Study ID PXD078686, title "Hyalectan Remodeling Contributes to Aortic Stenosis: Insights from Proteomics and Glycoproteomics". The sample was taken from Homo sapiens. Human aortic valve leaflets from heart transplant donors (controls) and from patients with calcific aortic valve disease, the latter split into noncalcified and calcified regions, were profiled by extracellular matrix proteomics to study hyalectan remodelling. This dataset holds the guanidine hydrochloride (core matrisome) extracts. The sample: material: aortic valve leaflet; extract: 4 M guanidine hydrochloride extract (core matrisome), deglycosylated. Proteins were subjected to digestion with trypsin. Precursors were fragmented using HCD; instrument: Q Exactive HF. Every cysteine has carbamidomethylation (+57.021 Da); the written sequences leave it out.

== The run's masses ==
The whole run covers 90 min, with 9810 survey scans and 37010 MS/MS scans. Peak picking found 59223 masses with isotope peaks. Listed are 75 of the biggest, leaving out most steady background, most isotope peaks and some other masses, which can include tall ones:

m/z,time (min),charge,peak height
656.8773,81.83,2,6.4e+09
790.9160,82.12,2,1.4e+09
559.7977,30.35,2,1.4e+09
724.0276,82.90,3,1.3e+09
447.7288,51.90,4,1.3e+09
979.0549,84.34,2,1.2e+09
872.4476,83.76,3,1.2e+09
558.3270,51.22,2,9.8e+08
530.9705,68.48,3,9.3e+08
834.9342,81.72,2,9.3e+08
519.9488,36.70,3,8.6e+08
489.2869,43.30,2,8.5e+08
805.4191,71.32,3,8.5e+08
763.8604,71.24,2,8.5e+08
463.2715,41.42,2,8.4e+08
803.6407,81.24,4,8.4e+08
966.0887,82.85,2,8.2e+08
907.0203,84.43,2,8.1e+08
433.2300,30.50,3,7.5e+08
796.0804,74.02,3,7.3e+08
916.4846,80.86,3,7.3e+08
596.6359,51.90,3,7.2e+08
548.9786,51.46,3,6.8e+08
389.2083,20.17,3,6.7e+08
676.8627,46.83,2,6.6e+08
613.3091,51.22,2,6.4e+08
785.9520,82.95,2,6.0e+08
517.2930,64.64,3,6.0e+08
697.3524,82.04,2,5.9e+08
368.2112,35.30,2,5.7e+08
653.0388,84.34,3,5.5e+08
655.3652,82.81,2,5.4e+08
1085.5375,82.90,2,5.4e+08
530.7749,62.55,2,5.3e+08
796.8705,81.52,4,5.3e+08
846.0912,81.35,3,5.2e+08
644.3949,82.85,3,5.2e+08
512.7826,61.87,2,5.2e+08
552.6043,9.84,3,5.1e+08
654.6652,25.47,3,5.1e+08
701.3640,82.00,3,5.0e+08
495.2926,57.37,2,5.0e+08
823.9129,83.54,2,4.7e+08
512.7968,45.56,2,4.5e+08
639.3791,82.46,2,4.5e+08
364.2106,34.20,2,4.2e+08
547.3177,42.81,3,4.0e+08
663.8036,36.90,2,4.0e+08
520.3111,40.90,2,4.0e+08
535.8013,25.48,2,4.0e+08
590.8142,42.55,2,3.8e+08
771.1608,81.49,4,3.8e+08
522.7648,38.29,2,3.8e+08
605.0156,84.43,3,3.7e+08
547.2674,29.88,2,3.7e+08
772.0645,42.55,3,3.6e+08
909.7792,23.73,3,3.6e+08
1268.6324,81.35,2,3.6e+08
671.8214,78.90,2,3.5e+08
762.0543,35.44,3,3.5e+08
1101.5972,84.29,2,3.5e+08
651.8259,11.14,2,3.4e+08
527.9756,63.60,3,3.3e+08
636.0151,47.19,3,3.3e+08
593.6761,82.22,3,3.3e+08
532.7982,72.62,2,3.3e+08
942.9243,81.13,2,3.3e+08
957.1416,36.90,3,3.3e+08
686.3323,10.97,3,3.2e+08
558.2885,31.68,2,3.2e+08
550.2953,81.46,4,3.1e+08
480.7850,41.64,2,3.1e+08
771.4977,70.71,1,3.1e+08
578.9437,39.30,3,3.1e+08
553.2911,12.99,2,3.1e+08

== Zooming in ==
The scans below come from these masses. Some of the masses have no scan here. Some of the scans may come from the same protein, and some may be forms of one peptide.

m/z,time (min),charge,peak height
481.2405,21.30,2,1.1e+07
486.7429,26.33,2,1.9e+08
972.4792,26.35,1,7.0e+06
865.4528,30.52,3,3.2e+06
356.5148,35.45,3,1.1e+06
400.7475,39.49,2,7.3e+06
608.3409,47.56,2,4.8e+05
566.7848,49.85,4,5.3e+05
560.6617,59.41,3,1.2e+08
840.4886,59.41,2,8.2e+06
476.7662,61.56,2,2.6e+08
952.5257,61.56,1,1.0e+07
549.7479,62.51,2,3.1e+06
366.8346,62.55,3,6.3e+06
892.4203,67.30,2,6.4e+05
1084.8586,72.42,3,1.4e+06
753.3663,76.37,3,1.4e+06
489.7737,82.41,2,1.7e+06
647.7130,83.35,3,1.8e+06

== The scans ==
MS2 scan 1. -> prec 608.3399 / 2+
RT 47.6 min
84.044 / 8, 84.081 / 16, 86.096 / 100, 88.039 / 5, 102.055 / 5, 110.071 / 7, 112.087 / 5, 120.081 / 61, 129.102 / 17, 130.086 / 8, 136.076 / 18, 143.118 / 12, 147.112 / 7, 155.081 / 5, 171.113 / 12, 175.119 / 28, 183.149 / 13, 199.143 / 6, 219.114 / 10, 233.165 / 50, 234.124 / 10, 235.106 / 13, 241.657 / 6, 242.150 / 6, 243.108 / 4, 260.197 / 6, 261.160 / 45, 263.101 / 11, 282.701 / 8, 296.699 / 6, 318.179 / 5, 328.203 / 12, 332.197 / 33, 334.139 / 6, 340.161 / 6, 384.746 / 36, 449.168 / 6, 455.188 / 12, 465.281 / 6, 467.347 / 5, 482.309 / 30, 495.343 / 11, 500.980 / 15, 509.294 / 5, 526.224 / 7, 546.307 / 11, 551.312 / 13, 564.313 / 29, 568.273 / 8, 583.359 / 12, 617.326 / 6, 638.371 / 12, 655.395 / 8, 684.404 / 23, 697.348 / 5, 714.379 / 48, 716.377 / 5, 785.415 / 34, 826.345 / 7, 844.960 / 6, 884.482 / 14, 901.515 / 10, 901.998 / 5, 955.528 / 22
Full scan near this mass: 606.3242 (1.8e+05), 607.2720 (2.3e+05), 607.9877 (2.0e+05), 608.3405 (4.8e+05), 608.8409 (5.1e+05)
Ions assigned: 147.112: y1 | 260.197: y2 | 617.326: y5 | 714.379: y6 | 785.415: y7 | 884.482: y8 | 955.528: y9 | 261.160: b2 | 332.197: b3 | 129.102: y1-H2O | 130.086: y1-NH3 | 697.348: y6-NH3 | 233.165: a2 | 143.118: internal AV-CO | 171.113: internal AV | 219.114: internal FA | 242.150: internal AVA | 243.108: internal NQ | 318.179: internal FAV | 340.161: internal PNQ | 455.188: internal PNQN[+0.9840] | 568.273: internal PNQN[+0.9840]L | 84.044: imm Q-NH3 | 84.081: imm K-NH3 | 86.096: imm L/I | 120.081: imm F
Matches:
  LFAVAPNQN[+0.9840]LK (0.60)
  LFAVAPN[+0.9840]QNLK (0.20)
  LFAVAPNQ[+0.9840]NLK (0.15)
Same sequence; the site is what is uncertain.
Source protein: Collagen alpha-2(VI) chain (COL6A2, P12110)

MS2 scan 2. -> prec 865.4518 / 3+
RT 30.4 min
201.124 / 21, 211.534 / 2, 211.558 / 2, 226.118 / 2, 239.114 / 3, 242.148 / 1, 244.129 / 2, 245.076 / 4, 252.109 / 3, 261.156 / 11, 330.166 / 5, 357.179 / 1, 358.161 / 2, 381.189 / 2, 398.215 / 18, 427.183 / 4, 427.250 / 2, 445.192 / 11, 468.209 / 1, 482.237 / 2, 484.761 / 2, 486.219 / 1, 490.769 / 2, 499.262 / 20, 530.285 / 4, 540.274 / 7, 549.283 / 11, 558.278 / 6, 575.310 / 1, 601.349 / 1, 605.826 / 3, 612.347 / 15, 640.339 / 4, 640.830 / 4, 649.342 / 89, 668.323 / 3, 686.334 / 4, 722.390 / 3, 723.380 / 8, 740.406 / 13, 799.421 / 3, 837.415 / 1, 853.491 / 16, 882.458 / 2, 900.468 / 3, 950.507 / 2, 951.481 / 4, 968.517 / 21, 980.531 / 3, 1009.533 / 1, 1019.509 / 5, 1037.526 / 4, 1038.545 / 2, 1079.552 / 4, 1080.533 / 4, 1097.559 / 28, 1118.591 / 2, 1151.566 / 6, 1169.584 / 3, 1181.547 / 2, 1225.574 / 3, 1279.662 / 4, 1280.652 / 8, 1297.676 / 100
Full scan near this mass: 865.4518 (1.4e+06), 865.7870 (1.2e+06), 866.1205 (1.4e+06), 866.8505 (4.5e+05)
Ions assigned: nothing assigned
Matches: no peptide assigned

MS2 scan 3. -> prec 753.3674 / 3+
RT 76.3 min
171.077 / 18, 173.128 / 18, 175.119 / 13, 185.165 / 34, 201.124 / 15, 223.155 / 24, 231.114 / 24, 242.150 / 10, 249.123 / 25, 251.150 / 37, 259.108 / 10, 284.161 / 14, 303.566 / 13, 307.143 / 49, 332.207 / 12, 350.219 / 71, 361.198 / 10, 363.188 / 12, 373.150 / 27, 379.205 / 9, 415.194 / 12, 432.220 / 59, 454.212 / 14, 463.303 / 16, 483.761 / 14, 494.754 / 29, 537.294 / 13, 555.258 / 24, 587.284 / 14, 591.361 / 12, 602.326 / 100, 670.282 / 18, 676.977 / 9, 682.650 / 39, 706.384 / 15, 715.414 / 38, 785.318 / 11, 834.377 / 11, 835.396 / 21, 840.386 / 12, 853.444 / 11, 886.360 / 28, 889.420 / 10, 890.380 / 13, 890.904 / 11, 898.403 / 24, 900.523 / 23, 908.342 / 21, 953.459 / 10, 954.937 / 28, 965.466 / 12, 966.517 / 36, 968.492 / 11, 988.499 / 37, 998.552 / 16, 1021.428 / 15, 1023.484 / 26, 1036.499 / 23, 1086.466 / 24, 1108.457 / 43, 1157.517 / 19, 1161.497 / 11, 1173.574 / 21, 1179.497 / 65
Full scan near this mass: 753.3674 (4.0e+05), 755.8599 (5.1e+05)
Ions assigned: 307.143: y2 | 454.212: y3 | 555.258: y4 | 670.282: y5 | 908.342: y7 | 1021.428: y8 | 1108.457: y9 | 1179.497: y10 | 834.377: y14(2+) | 898.403: y15(2+) | 954.937: y16(2+) | 682.650: y17(3+) | 350.219: b3 | 463.303: b4 | 591.361: b5 | 966.517: b8 | 483.761: b8(2+) | 332.207: b3-H2O | 185.165: a2
Matches:
  VIHLQFNNIASITDDTFCK with a sodium ion in place of a proton (+21.982 Da); the site is not settled (0.90)
Source protein: Mimecan (OGN, P20774)

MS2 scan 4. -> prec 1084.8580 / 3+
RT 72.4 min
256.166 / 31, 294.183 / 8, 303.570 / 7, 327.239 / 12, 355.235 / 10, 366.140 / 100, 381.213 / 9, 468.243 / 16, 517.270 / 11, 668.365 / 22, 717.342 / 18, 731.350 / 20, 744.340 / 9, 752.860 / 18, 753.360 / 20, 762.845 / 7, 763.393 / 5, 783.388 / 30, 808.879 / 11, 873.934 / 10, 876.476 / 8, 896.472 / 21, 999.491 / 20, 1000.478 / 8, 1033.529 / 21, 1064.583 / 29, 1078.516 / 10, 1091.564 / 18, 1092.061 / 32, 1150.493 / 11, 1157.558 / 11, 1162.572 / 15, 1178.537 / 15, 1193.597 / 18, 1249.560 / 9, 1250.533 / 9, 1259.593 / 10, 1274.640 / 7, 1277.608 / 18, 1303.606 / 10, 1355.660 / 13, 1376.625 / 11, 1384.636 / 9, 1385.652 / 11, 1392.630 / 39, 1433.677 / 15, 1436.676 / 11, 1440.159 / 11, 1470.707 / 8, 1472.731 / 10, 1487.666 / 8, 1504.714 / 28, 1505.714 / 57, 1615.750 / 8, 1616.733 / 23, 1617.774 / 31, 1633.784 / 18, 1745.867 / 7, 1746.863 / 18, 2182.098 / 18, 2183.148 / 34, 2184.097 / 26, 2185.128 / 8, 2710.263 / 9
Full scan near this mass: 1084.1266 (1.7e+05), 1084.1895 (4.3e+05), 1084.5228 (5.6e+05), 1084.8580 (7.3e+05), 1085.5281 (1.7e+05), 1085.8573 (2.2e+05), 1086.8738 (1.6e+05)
Ions assigned: 294.183: y2 | 381.213: y3 | 468.243: y4 | 668.365: y6 | 783.388: y7 | 896.472: y8 | 1385.652: y24(2+) | 256.166: b3 | 355.235: b4 | 999.491: b9 | 1157.558: b11 | 1433.677: b13 | 717.342: b13(2+) | 1504.714: b14 | 752.860: b14(2+) | 1617.774: b15 | 1436.676: b26(2+) | 1376.625: y24-H2O(2+) | 1487.666: b14-NH3 | 744.340: b14-NH3(2+) | 327.239: a4 | 753.360: b14(2+) M+1
Matches:
  VGVVQYSHEGTFEAIQ[-17.0265]LDDERIDSLSSFK (0.50)
Source protein: Collagen alpha-2(VI) chain (COL6A2, P12110), if the peptide is right

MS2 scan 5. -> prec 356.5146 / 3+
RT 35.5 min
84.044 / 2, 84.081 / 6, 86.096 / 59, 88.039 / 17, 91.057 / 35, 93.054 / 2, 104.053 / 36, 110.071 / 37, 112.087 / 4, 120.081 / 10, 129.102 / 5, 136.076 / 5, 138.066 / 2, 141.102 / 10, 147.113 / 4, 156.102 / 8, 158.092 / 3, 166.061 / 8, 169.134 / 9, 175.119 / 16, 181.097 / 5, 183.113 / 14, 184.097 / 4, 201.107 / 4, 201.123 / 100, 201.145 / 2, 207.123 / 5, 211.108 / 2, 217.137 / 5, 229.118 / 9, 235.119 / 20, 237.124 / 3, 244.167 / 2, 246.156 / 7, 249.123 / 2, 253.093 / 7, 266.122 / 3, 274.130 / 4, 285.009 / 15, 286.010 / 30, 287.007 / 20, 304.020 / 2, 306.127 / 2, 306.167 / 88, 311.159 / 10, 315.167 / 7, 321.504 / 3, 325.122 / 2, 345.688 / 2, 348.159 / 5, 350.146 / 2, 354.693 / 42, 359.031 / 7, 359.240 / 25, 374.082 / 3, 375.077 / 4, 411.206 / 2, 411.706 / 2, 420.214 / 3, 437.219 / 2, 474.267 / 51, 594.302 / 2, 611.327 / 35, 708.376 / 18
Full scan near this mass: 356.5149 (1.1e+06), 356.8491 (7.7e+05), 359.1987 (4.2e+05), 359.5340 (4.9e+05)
Ions assigned: 175.119: y1 | 246.156: y2 | 359.240: y3 | 474.267: y4 | 611.327: y5 | 306.167: y5(2+) | 708.376: y6 | 354.693: y6(2+) | 420.214: y7(2+) | 229.118: b2 | 158.092: y1-NH3 | 594.302: y5-NH3 | 345.688: y6-H2O(2+) | 411.206: y7-H2O(2+) | 211.108: b2-H2O | 88.039: a1 | 201.123: a2 | 207.123: internal PH-CO | 235.119: internal PH | 253.093: internal HD | 350.146: internal PHD | 86.096: imm L/I | 104.053: imm M | 110.071: imm H | 112.087: imm R-NH3 | 411.706: y7-H2O(2+) M+1
Matches:
  DLMPHDLAR (0.99)
Source protein: Trifunctional enzyme subunit beta, mitochondrial (HADHB, P55084)

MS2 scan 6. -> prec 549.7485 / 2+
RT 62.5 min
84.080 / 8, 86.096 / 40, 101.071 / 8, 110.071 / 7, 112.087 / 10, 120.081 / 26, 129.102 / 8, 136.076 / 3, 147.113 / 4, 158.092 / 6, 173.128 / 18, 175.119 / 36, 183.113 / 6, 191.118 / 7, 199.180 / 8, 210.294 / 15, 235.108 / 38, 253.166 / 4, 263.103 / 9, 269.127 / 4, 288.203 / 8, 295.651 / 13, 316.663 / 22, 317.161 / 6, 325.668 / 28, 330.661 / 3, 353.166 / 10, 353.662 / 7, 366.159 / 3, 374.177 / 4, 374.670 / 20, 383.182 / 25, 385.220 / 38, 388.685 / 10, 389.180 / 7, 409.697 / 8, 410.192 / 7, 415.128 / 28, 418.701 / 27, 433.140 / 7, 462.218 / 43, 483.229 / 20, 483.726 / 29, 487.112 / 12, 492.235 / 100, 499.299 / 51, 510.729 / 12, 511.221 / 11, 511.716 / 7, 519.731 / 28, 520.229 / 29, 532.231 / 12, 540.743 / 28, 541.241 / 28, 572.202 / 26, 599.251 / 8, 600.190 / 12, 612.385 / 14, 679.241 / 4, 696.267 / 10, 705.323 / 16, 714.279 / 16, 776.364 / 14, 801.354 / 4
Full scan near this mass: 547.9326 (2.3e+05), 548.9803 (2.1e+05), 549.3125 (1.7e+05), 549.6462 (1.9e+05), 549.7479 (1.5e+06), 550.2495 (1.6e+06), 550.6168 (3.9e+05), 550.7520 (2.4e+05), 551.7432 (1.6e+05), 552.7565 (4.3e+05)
Ions assigned: 175.119: y1 | 288.203: y2 | 499.299: y4 | 612.385: y5 | 383.182: y6(2+) | 418.701: y7(2+) | 492.235: y8(2+) | 263.103: b2 | 487.112: b4 | 158.092: y1-NH3 | 385.220: y3-NH3 | 374.177: y6-H2O(2+) | 374.670: y6-NH3(2+) | 409.697: y7-H2O(2+) | 410.192: y7-NH3(2+) | 483.229: y8-H2O(2+) | 483.726: y8-NH3(2+) | 679.241: b6-H2O | 235.108: a2 | 540.743: prec-H2O(2+) | 86.096: imm L/I | 112.087: imm R-NH3 | 120.081: imm F | 541.241: prec-H2O(2+) M+1
Matches:
  DFADIPNLR plus a calcium ion in place of two protons (+37.947 Da), site not determined (0.90)
Source protein: Mimecan (OGN, P20774)

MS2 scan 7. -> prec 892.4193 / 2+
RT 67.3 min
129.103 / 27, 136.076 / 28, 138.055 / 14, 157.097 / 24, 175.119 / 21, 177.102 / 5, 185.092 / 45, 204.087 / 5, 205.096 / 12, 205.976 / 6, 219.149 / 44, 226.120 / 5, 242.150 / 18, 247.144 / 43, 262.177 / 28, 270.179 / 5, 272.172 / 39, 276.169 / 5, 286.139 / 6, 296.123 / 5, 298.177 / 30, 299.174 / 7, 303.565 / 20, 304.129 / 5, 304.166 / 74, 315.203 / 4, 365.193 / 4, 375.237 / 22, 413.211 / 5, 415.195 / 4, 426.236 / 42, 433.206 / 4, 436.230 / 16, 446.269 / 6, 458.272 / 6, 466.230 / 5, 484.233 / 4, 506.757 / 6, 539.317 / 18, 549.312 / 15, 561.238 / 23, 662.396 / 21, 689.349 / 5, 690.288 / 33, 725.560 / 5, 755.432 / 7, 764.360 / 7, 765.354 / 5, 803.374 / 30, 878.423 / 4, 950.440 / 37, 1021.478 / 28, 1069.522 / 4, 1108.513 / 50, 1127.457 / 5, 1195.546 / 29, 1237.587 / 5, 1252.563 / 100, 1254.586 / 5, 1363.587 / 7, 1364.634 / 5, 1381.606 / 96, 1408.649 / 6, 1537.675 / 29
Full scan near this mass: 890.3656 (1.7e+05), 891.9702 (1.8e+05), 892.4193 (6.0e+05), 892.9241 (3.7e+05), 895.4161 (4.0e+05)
Ions assigned: 175.119: y1 | 272.172: y2 | 690.288: y5 | 803.374: y6 | 950.440: y7 | 1021.478: y8 | 1108.513: y9 | 1195.546: y10 | 1252.563: y11 | 1381.606: y12 | 247.144: b2 | 304.166: b3 | 1363.587: y12-H2O | 219.149: a2 | 276.169: a3 | 129.103: internal GV-CO | 157.097: internal GV | 177.102: internal FG-CO | 205.096: internal FG | 286.139: internal GVE | 433.206: internal FGVE
Matches:
  VFGVEGSSAFLECEPR (0.99)
Source protein: Semaphorin-3B (SEMA3B, Q13214)

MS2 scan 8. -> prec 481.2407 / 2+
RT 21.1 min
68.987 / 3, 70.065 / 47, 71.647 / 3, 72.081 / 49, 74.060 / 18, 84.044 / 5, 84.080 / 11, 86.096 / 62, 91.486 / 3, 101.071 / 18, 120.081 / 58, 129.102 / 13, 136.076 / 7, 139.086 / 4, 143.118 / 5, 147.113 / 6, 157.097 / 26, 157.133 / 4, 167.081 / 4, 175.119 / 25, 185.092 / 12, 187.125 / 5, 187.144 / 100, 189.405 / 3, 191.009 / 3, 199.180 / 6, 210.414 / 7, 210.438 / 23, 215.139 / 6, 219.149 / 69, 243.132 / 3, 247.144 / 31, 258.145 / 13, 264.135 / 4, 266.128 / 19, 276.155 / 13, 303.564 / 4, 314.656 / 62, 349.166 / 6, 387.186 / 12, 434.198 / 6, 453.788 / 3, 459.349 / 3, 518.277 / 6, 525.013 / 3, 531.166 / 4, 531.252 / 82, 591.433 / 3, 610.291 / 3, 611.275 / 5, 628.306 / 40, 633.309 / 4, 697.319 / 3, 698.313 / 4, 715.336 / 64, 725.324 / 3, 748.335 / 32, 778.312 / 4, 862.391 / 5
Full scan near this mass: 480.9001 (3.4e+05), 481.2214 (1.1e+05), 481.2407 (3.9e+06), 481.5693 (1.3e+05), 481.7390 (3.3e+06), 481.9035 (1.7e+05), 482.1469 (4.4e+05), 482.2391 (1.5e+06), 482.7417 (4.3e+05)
Ions assigned: 175.119: y1 | 434.198: y4 | 531.252: y5 | 266.128: y5(2+) | 628.306: y6 | 314.656: y6(2+) | 715.336: y7 | 247.144: b2 | 610.291: y6-H2O | 611.275: y6-NH3 | 697.319: y7-H2O | 698.313: y7-NH3 | 349.166: y7-H2O(2+) | 219.149: a2 | 157.097: internal SP-CO | 167.081: internal SP-H2O | 185.092: internal SP | 70.065: imm P | 72.081: imm V | 120.081: imm F
Matches:
  VFSPPGSDR (0.99)
Source protein: Collagen alpha-2(VI) chain (COL6A2, P12110)

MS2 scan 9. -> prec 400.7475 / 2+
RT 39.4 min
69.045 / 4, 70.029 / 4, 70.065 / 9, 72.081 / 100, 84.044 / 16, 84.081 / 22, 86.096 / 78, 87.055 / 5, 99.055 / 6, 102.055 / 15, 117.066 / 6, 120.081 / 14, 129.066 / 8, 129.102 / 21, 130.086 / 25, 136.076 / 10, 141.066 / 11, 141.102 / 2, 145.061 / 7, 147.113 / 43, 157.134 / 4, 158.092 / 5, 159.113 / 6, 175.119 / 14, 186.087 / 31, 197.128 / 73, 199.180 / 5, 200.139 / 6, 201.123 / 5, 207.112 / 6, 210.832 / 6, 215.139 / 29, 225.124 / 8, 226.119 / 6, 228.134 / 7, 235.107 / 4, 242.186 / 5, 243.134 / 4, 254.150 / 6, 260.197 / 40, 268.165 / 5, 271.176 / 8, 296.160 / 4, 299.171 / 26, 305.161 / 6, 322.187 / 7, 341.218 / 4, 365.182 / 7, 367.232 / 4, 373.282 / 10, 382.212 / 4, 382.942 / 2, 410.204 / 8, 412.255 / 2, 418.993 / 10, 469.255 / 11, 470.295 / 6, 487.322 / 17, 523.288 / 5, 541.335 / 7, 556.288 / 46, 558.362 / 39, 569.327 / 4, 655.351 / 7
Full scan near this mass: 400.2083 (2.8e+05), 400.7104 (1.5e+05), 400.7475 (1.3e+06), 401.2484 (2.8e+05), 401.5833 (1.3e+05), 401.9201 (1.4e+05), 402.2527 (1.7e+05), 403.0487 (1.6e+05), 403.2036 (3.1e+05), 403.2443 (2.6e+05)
Ions assigned: 147.113: y1 | 260.197: y2 | 373.282: y3 | 487.322: y4 | 558.362: y5 | 243.134: b2 | 129.102: y1-H2O | 130.086: y1-NH3 | 242.186: y2-H2O | 470.295: y4-NH3 | 541.335: y5-NH3 | 225.124: b2-H2O | 296.160: b3-H2O | 410.204: b4-H2O | 523.288: b5-H2O | 102.055: a1 | 215.139: a2 | 299.171: internal LAN | 341.218: internal NIL | 412.255: internal LANI | 84.044: imm E-H2O | 84.081: imm K-NH3 | 86.096: imm L/I | 87.055: imm N
Matches:
  ELANILK (0.90)

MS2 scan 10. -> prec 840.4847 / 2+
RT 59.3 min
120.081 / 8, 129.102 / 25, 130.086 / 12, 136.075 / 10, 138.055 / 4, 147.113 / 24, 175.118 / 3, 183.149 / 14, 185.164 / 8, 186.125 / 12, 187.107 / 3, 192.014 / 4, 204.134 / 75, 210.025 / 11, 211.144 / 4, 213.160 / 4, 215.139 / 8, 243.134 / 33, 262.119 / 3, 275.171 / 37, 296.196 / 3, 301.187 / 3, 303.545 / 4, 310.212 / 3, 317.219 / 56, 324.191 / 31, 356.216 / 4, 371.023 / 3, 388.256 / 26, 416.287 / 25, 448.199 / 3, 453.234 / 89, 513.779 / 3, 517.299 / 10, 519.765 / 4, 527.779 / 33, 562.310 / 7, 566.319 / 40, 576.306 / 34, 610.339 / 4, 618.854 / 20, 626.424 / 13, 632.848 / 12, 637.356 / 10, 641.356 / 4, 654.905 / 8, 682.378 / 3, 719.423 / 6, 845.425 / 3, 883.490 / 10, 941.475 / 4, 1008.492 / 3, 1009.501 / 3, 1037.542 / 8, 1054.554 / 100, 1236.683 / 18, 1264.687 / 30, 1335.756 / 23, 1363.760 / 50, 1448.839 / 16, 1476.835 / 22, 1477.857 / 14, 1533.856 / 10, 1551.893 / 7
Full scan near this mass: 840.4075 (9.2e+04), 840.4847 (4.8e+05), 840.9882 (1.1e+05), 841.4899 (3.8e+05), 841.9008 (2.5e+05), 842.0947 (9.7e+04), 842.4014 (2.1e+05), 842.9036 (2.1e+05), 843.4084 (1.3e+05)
Ions assigned: 147.113: y1 | 204.134: y2 | 317.219: y3 | 416.287: y4 | 626.424: y6 | 654.905: y12(2+) | 719.423: y13(2+) | 243.134: b2 | 641.356: b5 | 883.490: b7 | 1054.554: b9 | 527.779: b9(2+) | 576.306: b10(2+) | 1264.687: b11 | 632.848: b11(2+) | 1363.760: b12 | 682.378: b12(2+) | 1476.835: b13 | 1533.856: b14 | 129.102: y1-H2O | 130.086: y1-NH3 | 186.125: y2-H2O | 187.107: y2-NH3 | 215.139: a2 | 1335.756: a12 | 1448.839: a13 | 183.149: internal PI-CO | 185.164: internal IV-CO | 211.144: internal PI | 213.160: internal IV | 310.212: internal PIV
Matches:
  IEEIRLEGNPIVLGK (0.99)
Source protein: Mimecan (OGN, P20774)

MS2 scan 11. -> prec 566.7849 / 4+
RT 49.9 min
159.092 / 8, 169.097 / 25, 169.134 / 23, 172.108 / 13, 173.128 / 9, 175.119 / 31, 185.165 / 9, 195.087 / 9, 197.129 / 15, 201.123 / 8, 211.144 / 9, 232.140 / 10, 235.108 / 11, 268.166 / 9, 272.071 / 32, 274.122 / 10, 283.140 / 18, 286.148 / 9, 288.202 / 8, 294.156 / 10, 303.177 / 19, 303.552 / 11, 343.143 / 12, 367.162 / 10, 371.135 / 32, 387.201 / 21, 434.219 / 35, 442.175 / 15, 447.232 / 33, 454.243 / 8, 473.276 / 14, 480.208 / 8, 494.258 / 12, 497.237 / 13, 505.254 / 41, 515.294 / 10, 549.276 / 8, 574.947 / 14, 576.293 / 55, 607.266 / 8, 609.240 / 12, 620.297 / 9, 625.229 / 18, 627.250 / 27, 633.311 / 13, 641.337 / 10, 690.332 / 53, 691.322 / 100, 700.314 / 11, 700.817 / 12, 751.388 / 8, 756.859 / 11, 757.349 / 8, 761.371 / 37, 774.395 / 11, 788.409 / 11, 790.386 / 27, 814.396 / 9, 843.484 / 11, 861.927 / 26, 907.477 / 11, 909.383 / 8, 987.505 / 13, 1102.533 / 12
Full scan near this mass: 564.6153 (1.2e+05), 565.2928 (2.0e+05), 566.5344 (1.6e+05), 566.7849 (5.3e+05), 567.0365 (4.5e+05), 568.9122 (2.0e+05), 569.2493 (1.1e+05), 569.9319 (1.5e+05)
Ions assigned: 175.119: y1 | 387.201: y3 | 515.294: y4 | 774.395: y6 | 987.505: y9 | 494.258: y9(2+) | 1102.533: y10 | 620.297: y11(2+) | 700.314: y12(2+) | 756.859: y13(2+) | 861.927: y15(2+) | 574.947: y15(3+) | 169.097: b2 | 268.166: b3 | 700.817: y12(2+) M+1
Matches:
  APVLCPLICHN[+0.9840]GGVCVKPDR as its M+1 isotope (0.75)
Source protein: Latent-transforming growth factor beta-binding protein 4 (LTBP4, Q8N2S1), if the peptide is right

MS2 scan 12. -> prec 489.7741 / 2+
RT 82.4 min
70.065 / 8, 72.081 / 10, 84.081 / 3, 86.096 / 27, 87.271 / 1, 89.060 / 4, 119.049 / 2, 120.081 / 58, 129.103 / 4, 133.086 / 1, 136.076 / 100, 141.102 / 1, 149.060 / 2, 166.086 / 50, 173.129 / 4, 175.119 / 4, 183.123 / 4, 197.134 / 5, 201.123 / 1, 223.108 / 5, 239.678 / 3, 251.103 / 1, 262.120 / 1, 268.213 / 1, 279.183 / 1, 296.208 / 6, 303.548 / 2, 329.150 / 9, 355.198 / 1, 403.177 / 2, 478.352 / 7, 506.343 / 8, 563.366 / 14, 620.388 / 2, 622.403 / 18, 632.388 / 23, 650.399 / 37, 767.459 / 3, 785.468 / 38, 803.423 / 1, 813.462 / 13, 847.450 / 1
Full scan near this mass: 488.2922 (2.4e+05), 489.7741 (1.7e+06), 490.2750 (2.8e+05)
Ions assigned: 166.086: y1 | 329.150: y2 | 183.123: b1 | 296.208: b2 | 506.343: b4 | 563.366: b5 | 650.399: b6 | 813.462: b7 | 279.183: b2-NH3 | 632.388: b6-H2O | 268.213: a2 | 478.352: a4 | 622.403: a6 | 785.468: a7 | 223.108: internal SY-CO | 251.103: internal SY | 355.198: internal PIGS | 70.065: imm P | 86.096: imm L/I | 120.081: imm F | 136.076: imm Y
Matches:
  [+26.0157]-RLPIGSYF (0.85)
Source protein: Mimecan (OGN, P20774)

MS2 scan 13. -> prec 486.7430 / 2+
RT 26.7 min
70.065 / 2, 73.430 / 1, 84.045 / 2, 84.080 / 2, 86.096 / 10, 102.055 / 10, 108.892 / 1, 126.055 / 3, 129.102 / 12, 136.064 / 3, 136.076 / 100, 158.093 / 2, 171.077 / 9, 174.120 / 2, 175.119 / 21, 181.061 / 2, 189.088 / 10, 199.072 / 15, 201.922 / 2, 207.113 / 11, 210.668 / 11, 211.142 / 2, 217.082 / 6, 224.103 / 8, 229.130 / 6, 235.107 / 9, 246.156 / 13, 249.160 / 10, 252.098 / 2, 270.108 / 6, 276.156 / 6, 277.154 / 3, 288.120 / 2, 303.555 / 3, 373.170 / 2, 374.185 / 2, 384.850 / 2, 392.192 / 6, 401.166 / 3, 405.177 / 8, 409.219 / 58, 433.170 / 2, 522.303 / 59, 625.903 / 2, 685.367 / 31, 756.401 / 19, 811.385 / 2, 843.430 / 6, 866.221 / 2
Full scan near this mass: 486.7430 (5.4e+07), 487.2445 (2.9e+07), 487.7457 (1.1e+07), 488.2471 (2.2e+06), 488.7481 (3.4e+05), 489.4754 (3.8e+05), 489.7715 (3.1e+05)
Ions assigned: 175.119: y1 | 246.156: y2 | 409.219: y3 | 522.303: y4 | 685.367: y5 | 756.401: y6 | 843.430: y7 | 217.082: b2 | 288.120: b3 | 158.093: y1-NH3 | 229.130: y2-NH3 | 392.192: y3-NH3 | 199.072: b2-H2O | 270.108: b3-H2O | 433.170: b4-H2O | 102.055: a1 | 189.088: a2 | 207.113: internal AY-CO | 235.107: internal AY | 249.160: internal YL-CO | 277.154: internal YL | 84.045: imm E-H2O | 86.096: imm L/I | 136.076: imm Y
Matches:
  ESAYLYAR (0.99)
Source protein: Mimecan (OGN, P20774)

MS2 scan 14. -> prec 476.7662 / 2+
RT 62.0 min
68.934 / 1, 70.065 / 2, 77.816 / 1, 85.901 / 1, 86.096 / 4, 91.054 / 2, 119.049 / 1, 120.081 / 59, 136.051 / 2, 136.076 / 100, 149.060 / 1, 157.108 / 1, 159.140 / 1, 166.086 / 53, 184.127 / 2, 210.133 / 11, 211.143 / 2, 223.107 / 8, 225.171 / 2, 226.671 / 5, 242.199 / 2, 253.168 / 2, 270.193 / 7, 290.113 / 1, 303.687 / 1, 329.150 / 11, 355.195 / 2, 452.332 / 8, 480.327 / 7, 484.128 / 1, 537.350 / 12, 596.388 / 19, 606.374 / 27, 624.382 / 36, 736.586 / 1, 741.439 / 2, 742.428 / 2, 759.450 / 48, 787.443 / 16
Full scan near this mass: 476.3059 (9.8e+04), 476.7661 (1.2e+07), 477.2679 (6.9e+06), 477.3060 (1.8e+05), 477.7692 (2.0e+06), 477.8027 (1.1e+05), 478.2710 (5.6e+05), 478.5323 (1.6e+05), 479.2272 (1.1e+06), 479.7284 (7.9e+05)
Relative to scan 12, the neutral mass is about 26.02 Da lighter. Shared peaks include that scan's y1 and y2. Shifted by that mass: scan 12's b2 to 270.193, b4 to 480.327, b5 to 537.350, b6 to 624.382, b7 to 787.443.
Ions assigned: 166.086: y1 | 329.150: y2 | 270.193: b2 | 480.327: b4 | 537.350: b5 | 624.382: b6 | 787.443: b7 | 253.168: b2-NH3 | 606.374: b6-H2O | 303.687: b6-H2O(2+) | 242.199: a2 | 452.332: a4 | 596.388: a6 | 759.450: a7 | 211.143: internal LP | 355.195: internal PIGS | 70.065: imm P | 86.096: imm L/I | 120.081: imm F | 136.076: imm Y
Matches:
  RLPIGSYF (0.99)
Source protein: Mimecan (OGN, P20774)

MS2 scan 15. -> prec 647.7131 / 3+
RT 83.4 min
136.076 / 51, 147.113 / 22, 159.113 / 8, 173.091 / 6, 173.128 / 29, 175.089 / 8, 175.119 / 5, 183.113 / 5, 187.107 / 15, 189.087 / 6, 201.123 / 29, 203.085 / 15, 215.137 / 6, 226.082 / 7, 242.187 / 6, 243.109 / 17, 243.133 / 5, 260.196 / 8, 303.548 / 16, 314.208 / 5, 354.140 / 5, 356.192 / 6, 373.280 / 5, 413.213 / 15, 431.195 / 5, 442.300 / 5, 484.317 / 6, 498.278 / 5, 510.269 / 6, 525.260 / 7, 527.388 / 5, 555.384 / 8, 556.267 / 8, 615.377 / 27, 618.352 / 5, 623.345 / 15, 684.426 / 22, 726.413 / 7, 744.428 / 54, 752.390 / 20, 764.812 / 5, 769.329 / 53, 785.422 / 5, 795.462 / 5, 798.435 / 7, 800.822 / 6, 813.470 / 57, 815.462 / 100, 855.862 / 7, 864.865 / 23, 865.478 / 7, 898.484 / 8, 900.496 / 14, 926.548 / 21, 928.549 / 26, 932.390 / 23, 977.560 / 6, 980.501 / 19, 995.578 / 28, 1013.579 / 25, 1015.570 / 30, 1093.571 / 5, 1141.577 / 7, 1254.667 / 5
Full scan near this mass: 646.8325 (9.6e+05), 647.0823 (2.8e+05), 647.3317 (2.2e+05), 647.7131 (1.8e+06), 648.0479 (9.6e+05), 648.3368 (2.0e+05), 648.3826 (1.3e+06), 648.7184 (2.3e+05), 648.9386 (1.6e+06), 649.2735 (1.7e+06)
Ions assigned: 147.113: y1 | 260.196: y2 | 373.280: y3 | 615.377: y5 | 744.428: y6 | 815.462: y7 | 928.549: y8 | 1015.570: y9 | 242.187: b2 | 442.300: b4 | 555.384: b5 | 684.426: b6 | 813.470: b7 | 926.548: b8 | 1013.579: b9 | 484.317: y4-NH3 | 726.413: y6-H2O | 798.435: y7-NH3 | 795.462: b7-H2O | 995.578: b9-H2O | 527.388: a5 | 173.128: internal LS-CO | 183.113: internal LS-H2O | 201.123: internal LS | 215.137: internal LE-CO | 243.109: internal NQ | 243.133: internal LE | 314.208: internal LSL | 356.192: internal NQL
Matches:
  KLSLLEELSLAENQLLK (0.99)
Source protein: Mimecan (OGN, P20774)

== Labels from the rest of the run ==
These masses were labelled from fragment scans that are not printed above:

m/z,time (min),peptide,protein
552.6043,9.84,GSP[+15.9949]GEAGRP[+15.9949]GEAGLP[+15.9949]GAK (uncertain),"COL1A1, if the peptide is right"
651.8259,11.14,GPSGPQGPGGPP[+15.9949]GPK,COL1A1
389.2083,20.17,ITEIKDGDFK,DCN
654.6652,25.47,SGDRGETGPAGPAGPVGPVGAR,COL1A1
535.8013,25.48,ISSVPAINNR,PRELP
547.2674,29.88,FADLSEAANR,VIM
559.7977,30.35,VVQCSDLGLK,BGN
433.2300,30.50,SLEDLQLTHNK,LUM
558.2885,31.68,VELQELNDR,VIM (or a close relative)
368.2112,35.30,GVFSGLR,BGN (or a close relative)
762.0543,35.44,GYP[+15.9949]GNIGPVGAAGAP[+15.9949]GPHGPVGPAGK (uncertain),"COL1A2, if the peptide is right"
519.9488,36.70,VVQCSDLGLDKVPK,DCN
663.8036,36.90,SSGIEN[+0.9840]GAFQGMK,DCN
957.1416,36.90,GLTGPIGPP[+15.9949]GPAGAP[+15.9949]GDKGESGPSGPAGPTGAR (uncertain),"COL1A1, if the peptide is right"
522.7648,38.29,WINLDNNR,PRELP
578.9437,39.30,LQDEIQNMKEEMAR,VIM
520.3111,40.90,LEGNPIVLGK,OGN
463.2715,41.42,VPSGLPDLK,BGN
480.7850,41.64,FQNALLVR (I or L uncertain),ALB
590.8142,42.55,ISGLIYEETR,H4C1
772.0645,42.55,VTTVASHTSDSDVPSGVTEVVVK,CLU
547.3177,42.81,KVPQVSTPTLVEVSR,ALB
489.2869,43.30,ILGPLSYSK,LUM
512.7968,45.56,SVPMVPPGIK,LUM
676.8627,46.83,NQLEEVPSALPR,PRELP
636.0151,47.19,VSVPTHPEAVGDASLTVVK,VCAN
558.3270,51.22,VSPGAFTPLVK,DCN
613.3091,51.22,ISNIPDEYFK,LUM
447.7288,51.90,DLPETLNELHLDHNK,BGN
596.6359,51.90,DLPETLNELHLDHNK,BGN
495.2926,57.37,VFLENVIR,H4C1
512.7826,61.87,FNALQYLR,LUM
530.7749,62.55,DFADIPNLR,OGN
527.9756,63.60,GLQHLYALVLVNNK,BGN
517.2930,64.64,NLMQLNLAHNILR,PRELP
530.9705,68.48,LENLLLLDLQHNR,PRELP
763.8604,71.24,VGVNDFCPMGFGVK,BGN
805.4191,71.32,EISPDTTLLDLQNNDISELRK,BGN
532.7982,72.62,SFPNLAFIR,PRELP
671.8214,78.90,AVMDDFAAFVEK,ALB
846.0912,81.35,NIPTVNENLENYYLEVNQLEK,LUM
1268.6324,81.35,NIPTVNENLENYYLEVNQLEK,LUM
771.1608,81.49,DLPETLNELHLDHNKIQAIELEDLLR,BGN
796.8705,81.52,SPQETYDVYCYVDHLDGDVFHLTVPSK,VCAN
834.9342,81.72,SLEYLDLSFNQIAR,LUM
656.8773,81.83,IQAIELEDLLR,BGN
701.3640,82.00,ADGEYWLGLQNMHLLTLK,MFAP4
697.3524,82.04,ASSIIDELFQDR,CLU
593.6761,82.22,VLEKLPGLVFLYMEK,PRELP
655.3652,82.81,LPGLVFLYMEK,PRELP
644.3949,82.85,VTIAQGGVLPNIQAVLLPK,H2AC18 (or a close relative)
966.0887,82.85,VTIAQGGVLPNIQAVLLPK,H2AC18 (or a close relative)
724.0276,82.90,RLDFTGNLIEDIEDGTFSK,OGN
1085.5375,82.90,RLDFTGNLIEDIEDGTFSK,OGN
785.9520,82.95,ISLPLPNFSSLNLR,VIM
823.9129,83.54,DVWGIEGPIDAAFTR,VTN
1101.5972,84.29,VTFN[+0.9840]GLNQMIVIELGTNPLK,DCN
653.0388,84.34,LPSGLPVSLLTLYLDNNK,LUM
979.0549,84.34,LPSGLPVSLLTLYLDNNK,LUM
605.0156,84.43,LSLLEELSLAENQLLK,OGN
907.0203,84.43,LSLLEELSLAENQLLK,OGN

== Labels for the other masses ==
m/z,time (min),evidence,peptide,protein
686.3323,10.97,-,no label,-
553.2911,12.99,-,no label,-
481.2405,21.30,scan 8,VFSPPGSDR,COL6A2
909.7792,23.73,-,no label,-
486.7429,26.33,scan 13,ESAYLYAR,OGN
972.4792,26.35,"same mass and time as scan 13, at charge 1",ESAYLYAR,OGN
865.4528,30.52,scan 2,no label,-
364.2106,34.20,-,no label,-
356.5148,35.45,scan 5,DLMPHDLAR,HADHB
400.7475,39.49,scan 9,ELANILK,-
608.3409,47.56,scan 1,LFAVAPNQN[+0.9840]LK (site uncertain),COL6A2
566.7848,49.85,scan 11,APVLCPLICHN[+0.9840]GGVCVKPDR as its M+1 isotope (uncertain),"LTBP4, if the peptide is right"
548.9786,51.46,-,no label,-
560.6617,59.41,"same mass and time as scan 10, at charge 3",IEEIRLEGNPIVLGK,OGN
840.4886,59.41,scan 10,IEEIRLEGNPIVLGK,OGN
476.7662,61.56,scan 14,RLPIGSYF,OGN
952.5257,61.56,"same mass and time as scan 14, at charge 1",RLPIGSYF,OGN
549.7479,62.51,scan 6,"DFADIPNLR and a calcium ion in place of two protons (+37.947 Da), position not fixed by the fragments",OGN
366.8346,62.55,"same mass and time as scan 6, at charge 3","DFADIPNLR, carrying a calcium ion in place of two protons (+37.947 Da) at an undetermined site",OGN
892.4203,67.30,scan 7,VFGVEGSSAFLECEPR,SEMA3B
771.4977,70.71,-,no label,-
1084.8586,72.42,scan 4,VGVVQYSHEGTFEAIQ[-17.0265]LDDERIDSLSSFK (only a guess),"COL6A2, if the peptide is right"
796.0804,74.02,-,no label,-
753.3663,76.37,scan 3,VIHLQFNNIASITDDTFCK + a sodium ion in place of a proton (+21.982 Da) (site open),OGN
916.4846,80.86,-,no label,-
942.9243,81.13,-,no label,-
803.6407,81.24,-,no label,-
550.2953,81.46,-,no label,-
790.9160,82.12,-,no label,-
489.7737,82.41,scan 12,[+26.0157]-RLPIGSYF,OGN
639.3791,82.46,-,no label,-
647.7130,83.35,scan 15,KLSLLEELSLAENQLLK,OGN
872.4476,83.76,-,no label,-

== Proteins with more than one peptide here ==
- Scans 1 and 8: 2 peptides of Collagen alpha-2(VI) chain (COL6A2, P12110). These scans cover residues 107-115 and 187-197 of its 1019 residues. Scan 4 may belong here too.
- Scans 3, 6, 10, 12, 13, 14 and 15: 6 peptides of Mimecan (OGN, P20774). These scans cover residues 120-127, 138-146, 165-181, 238-256, 267-281 and 291-298 of its 298 residues.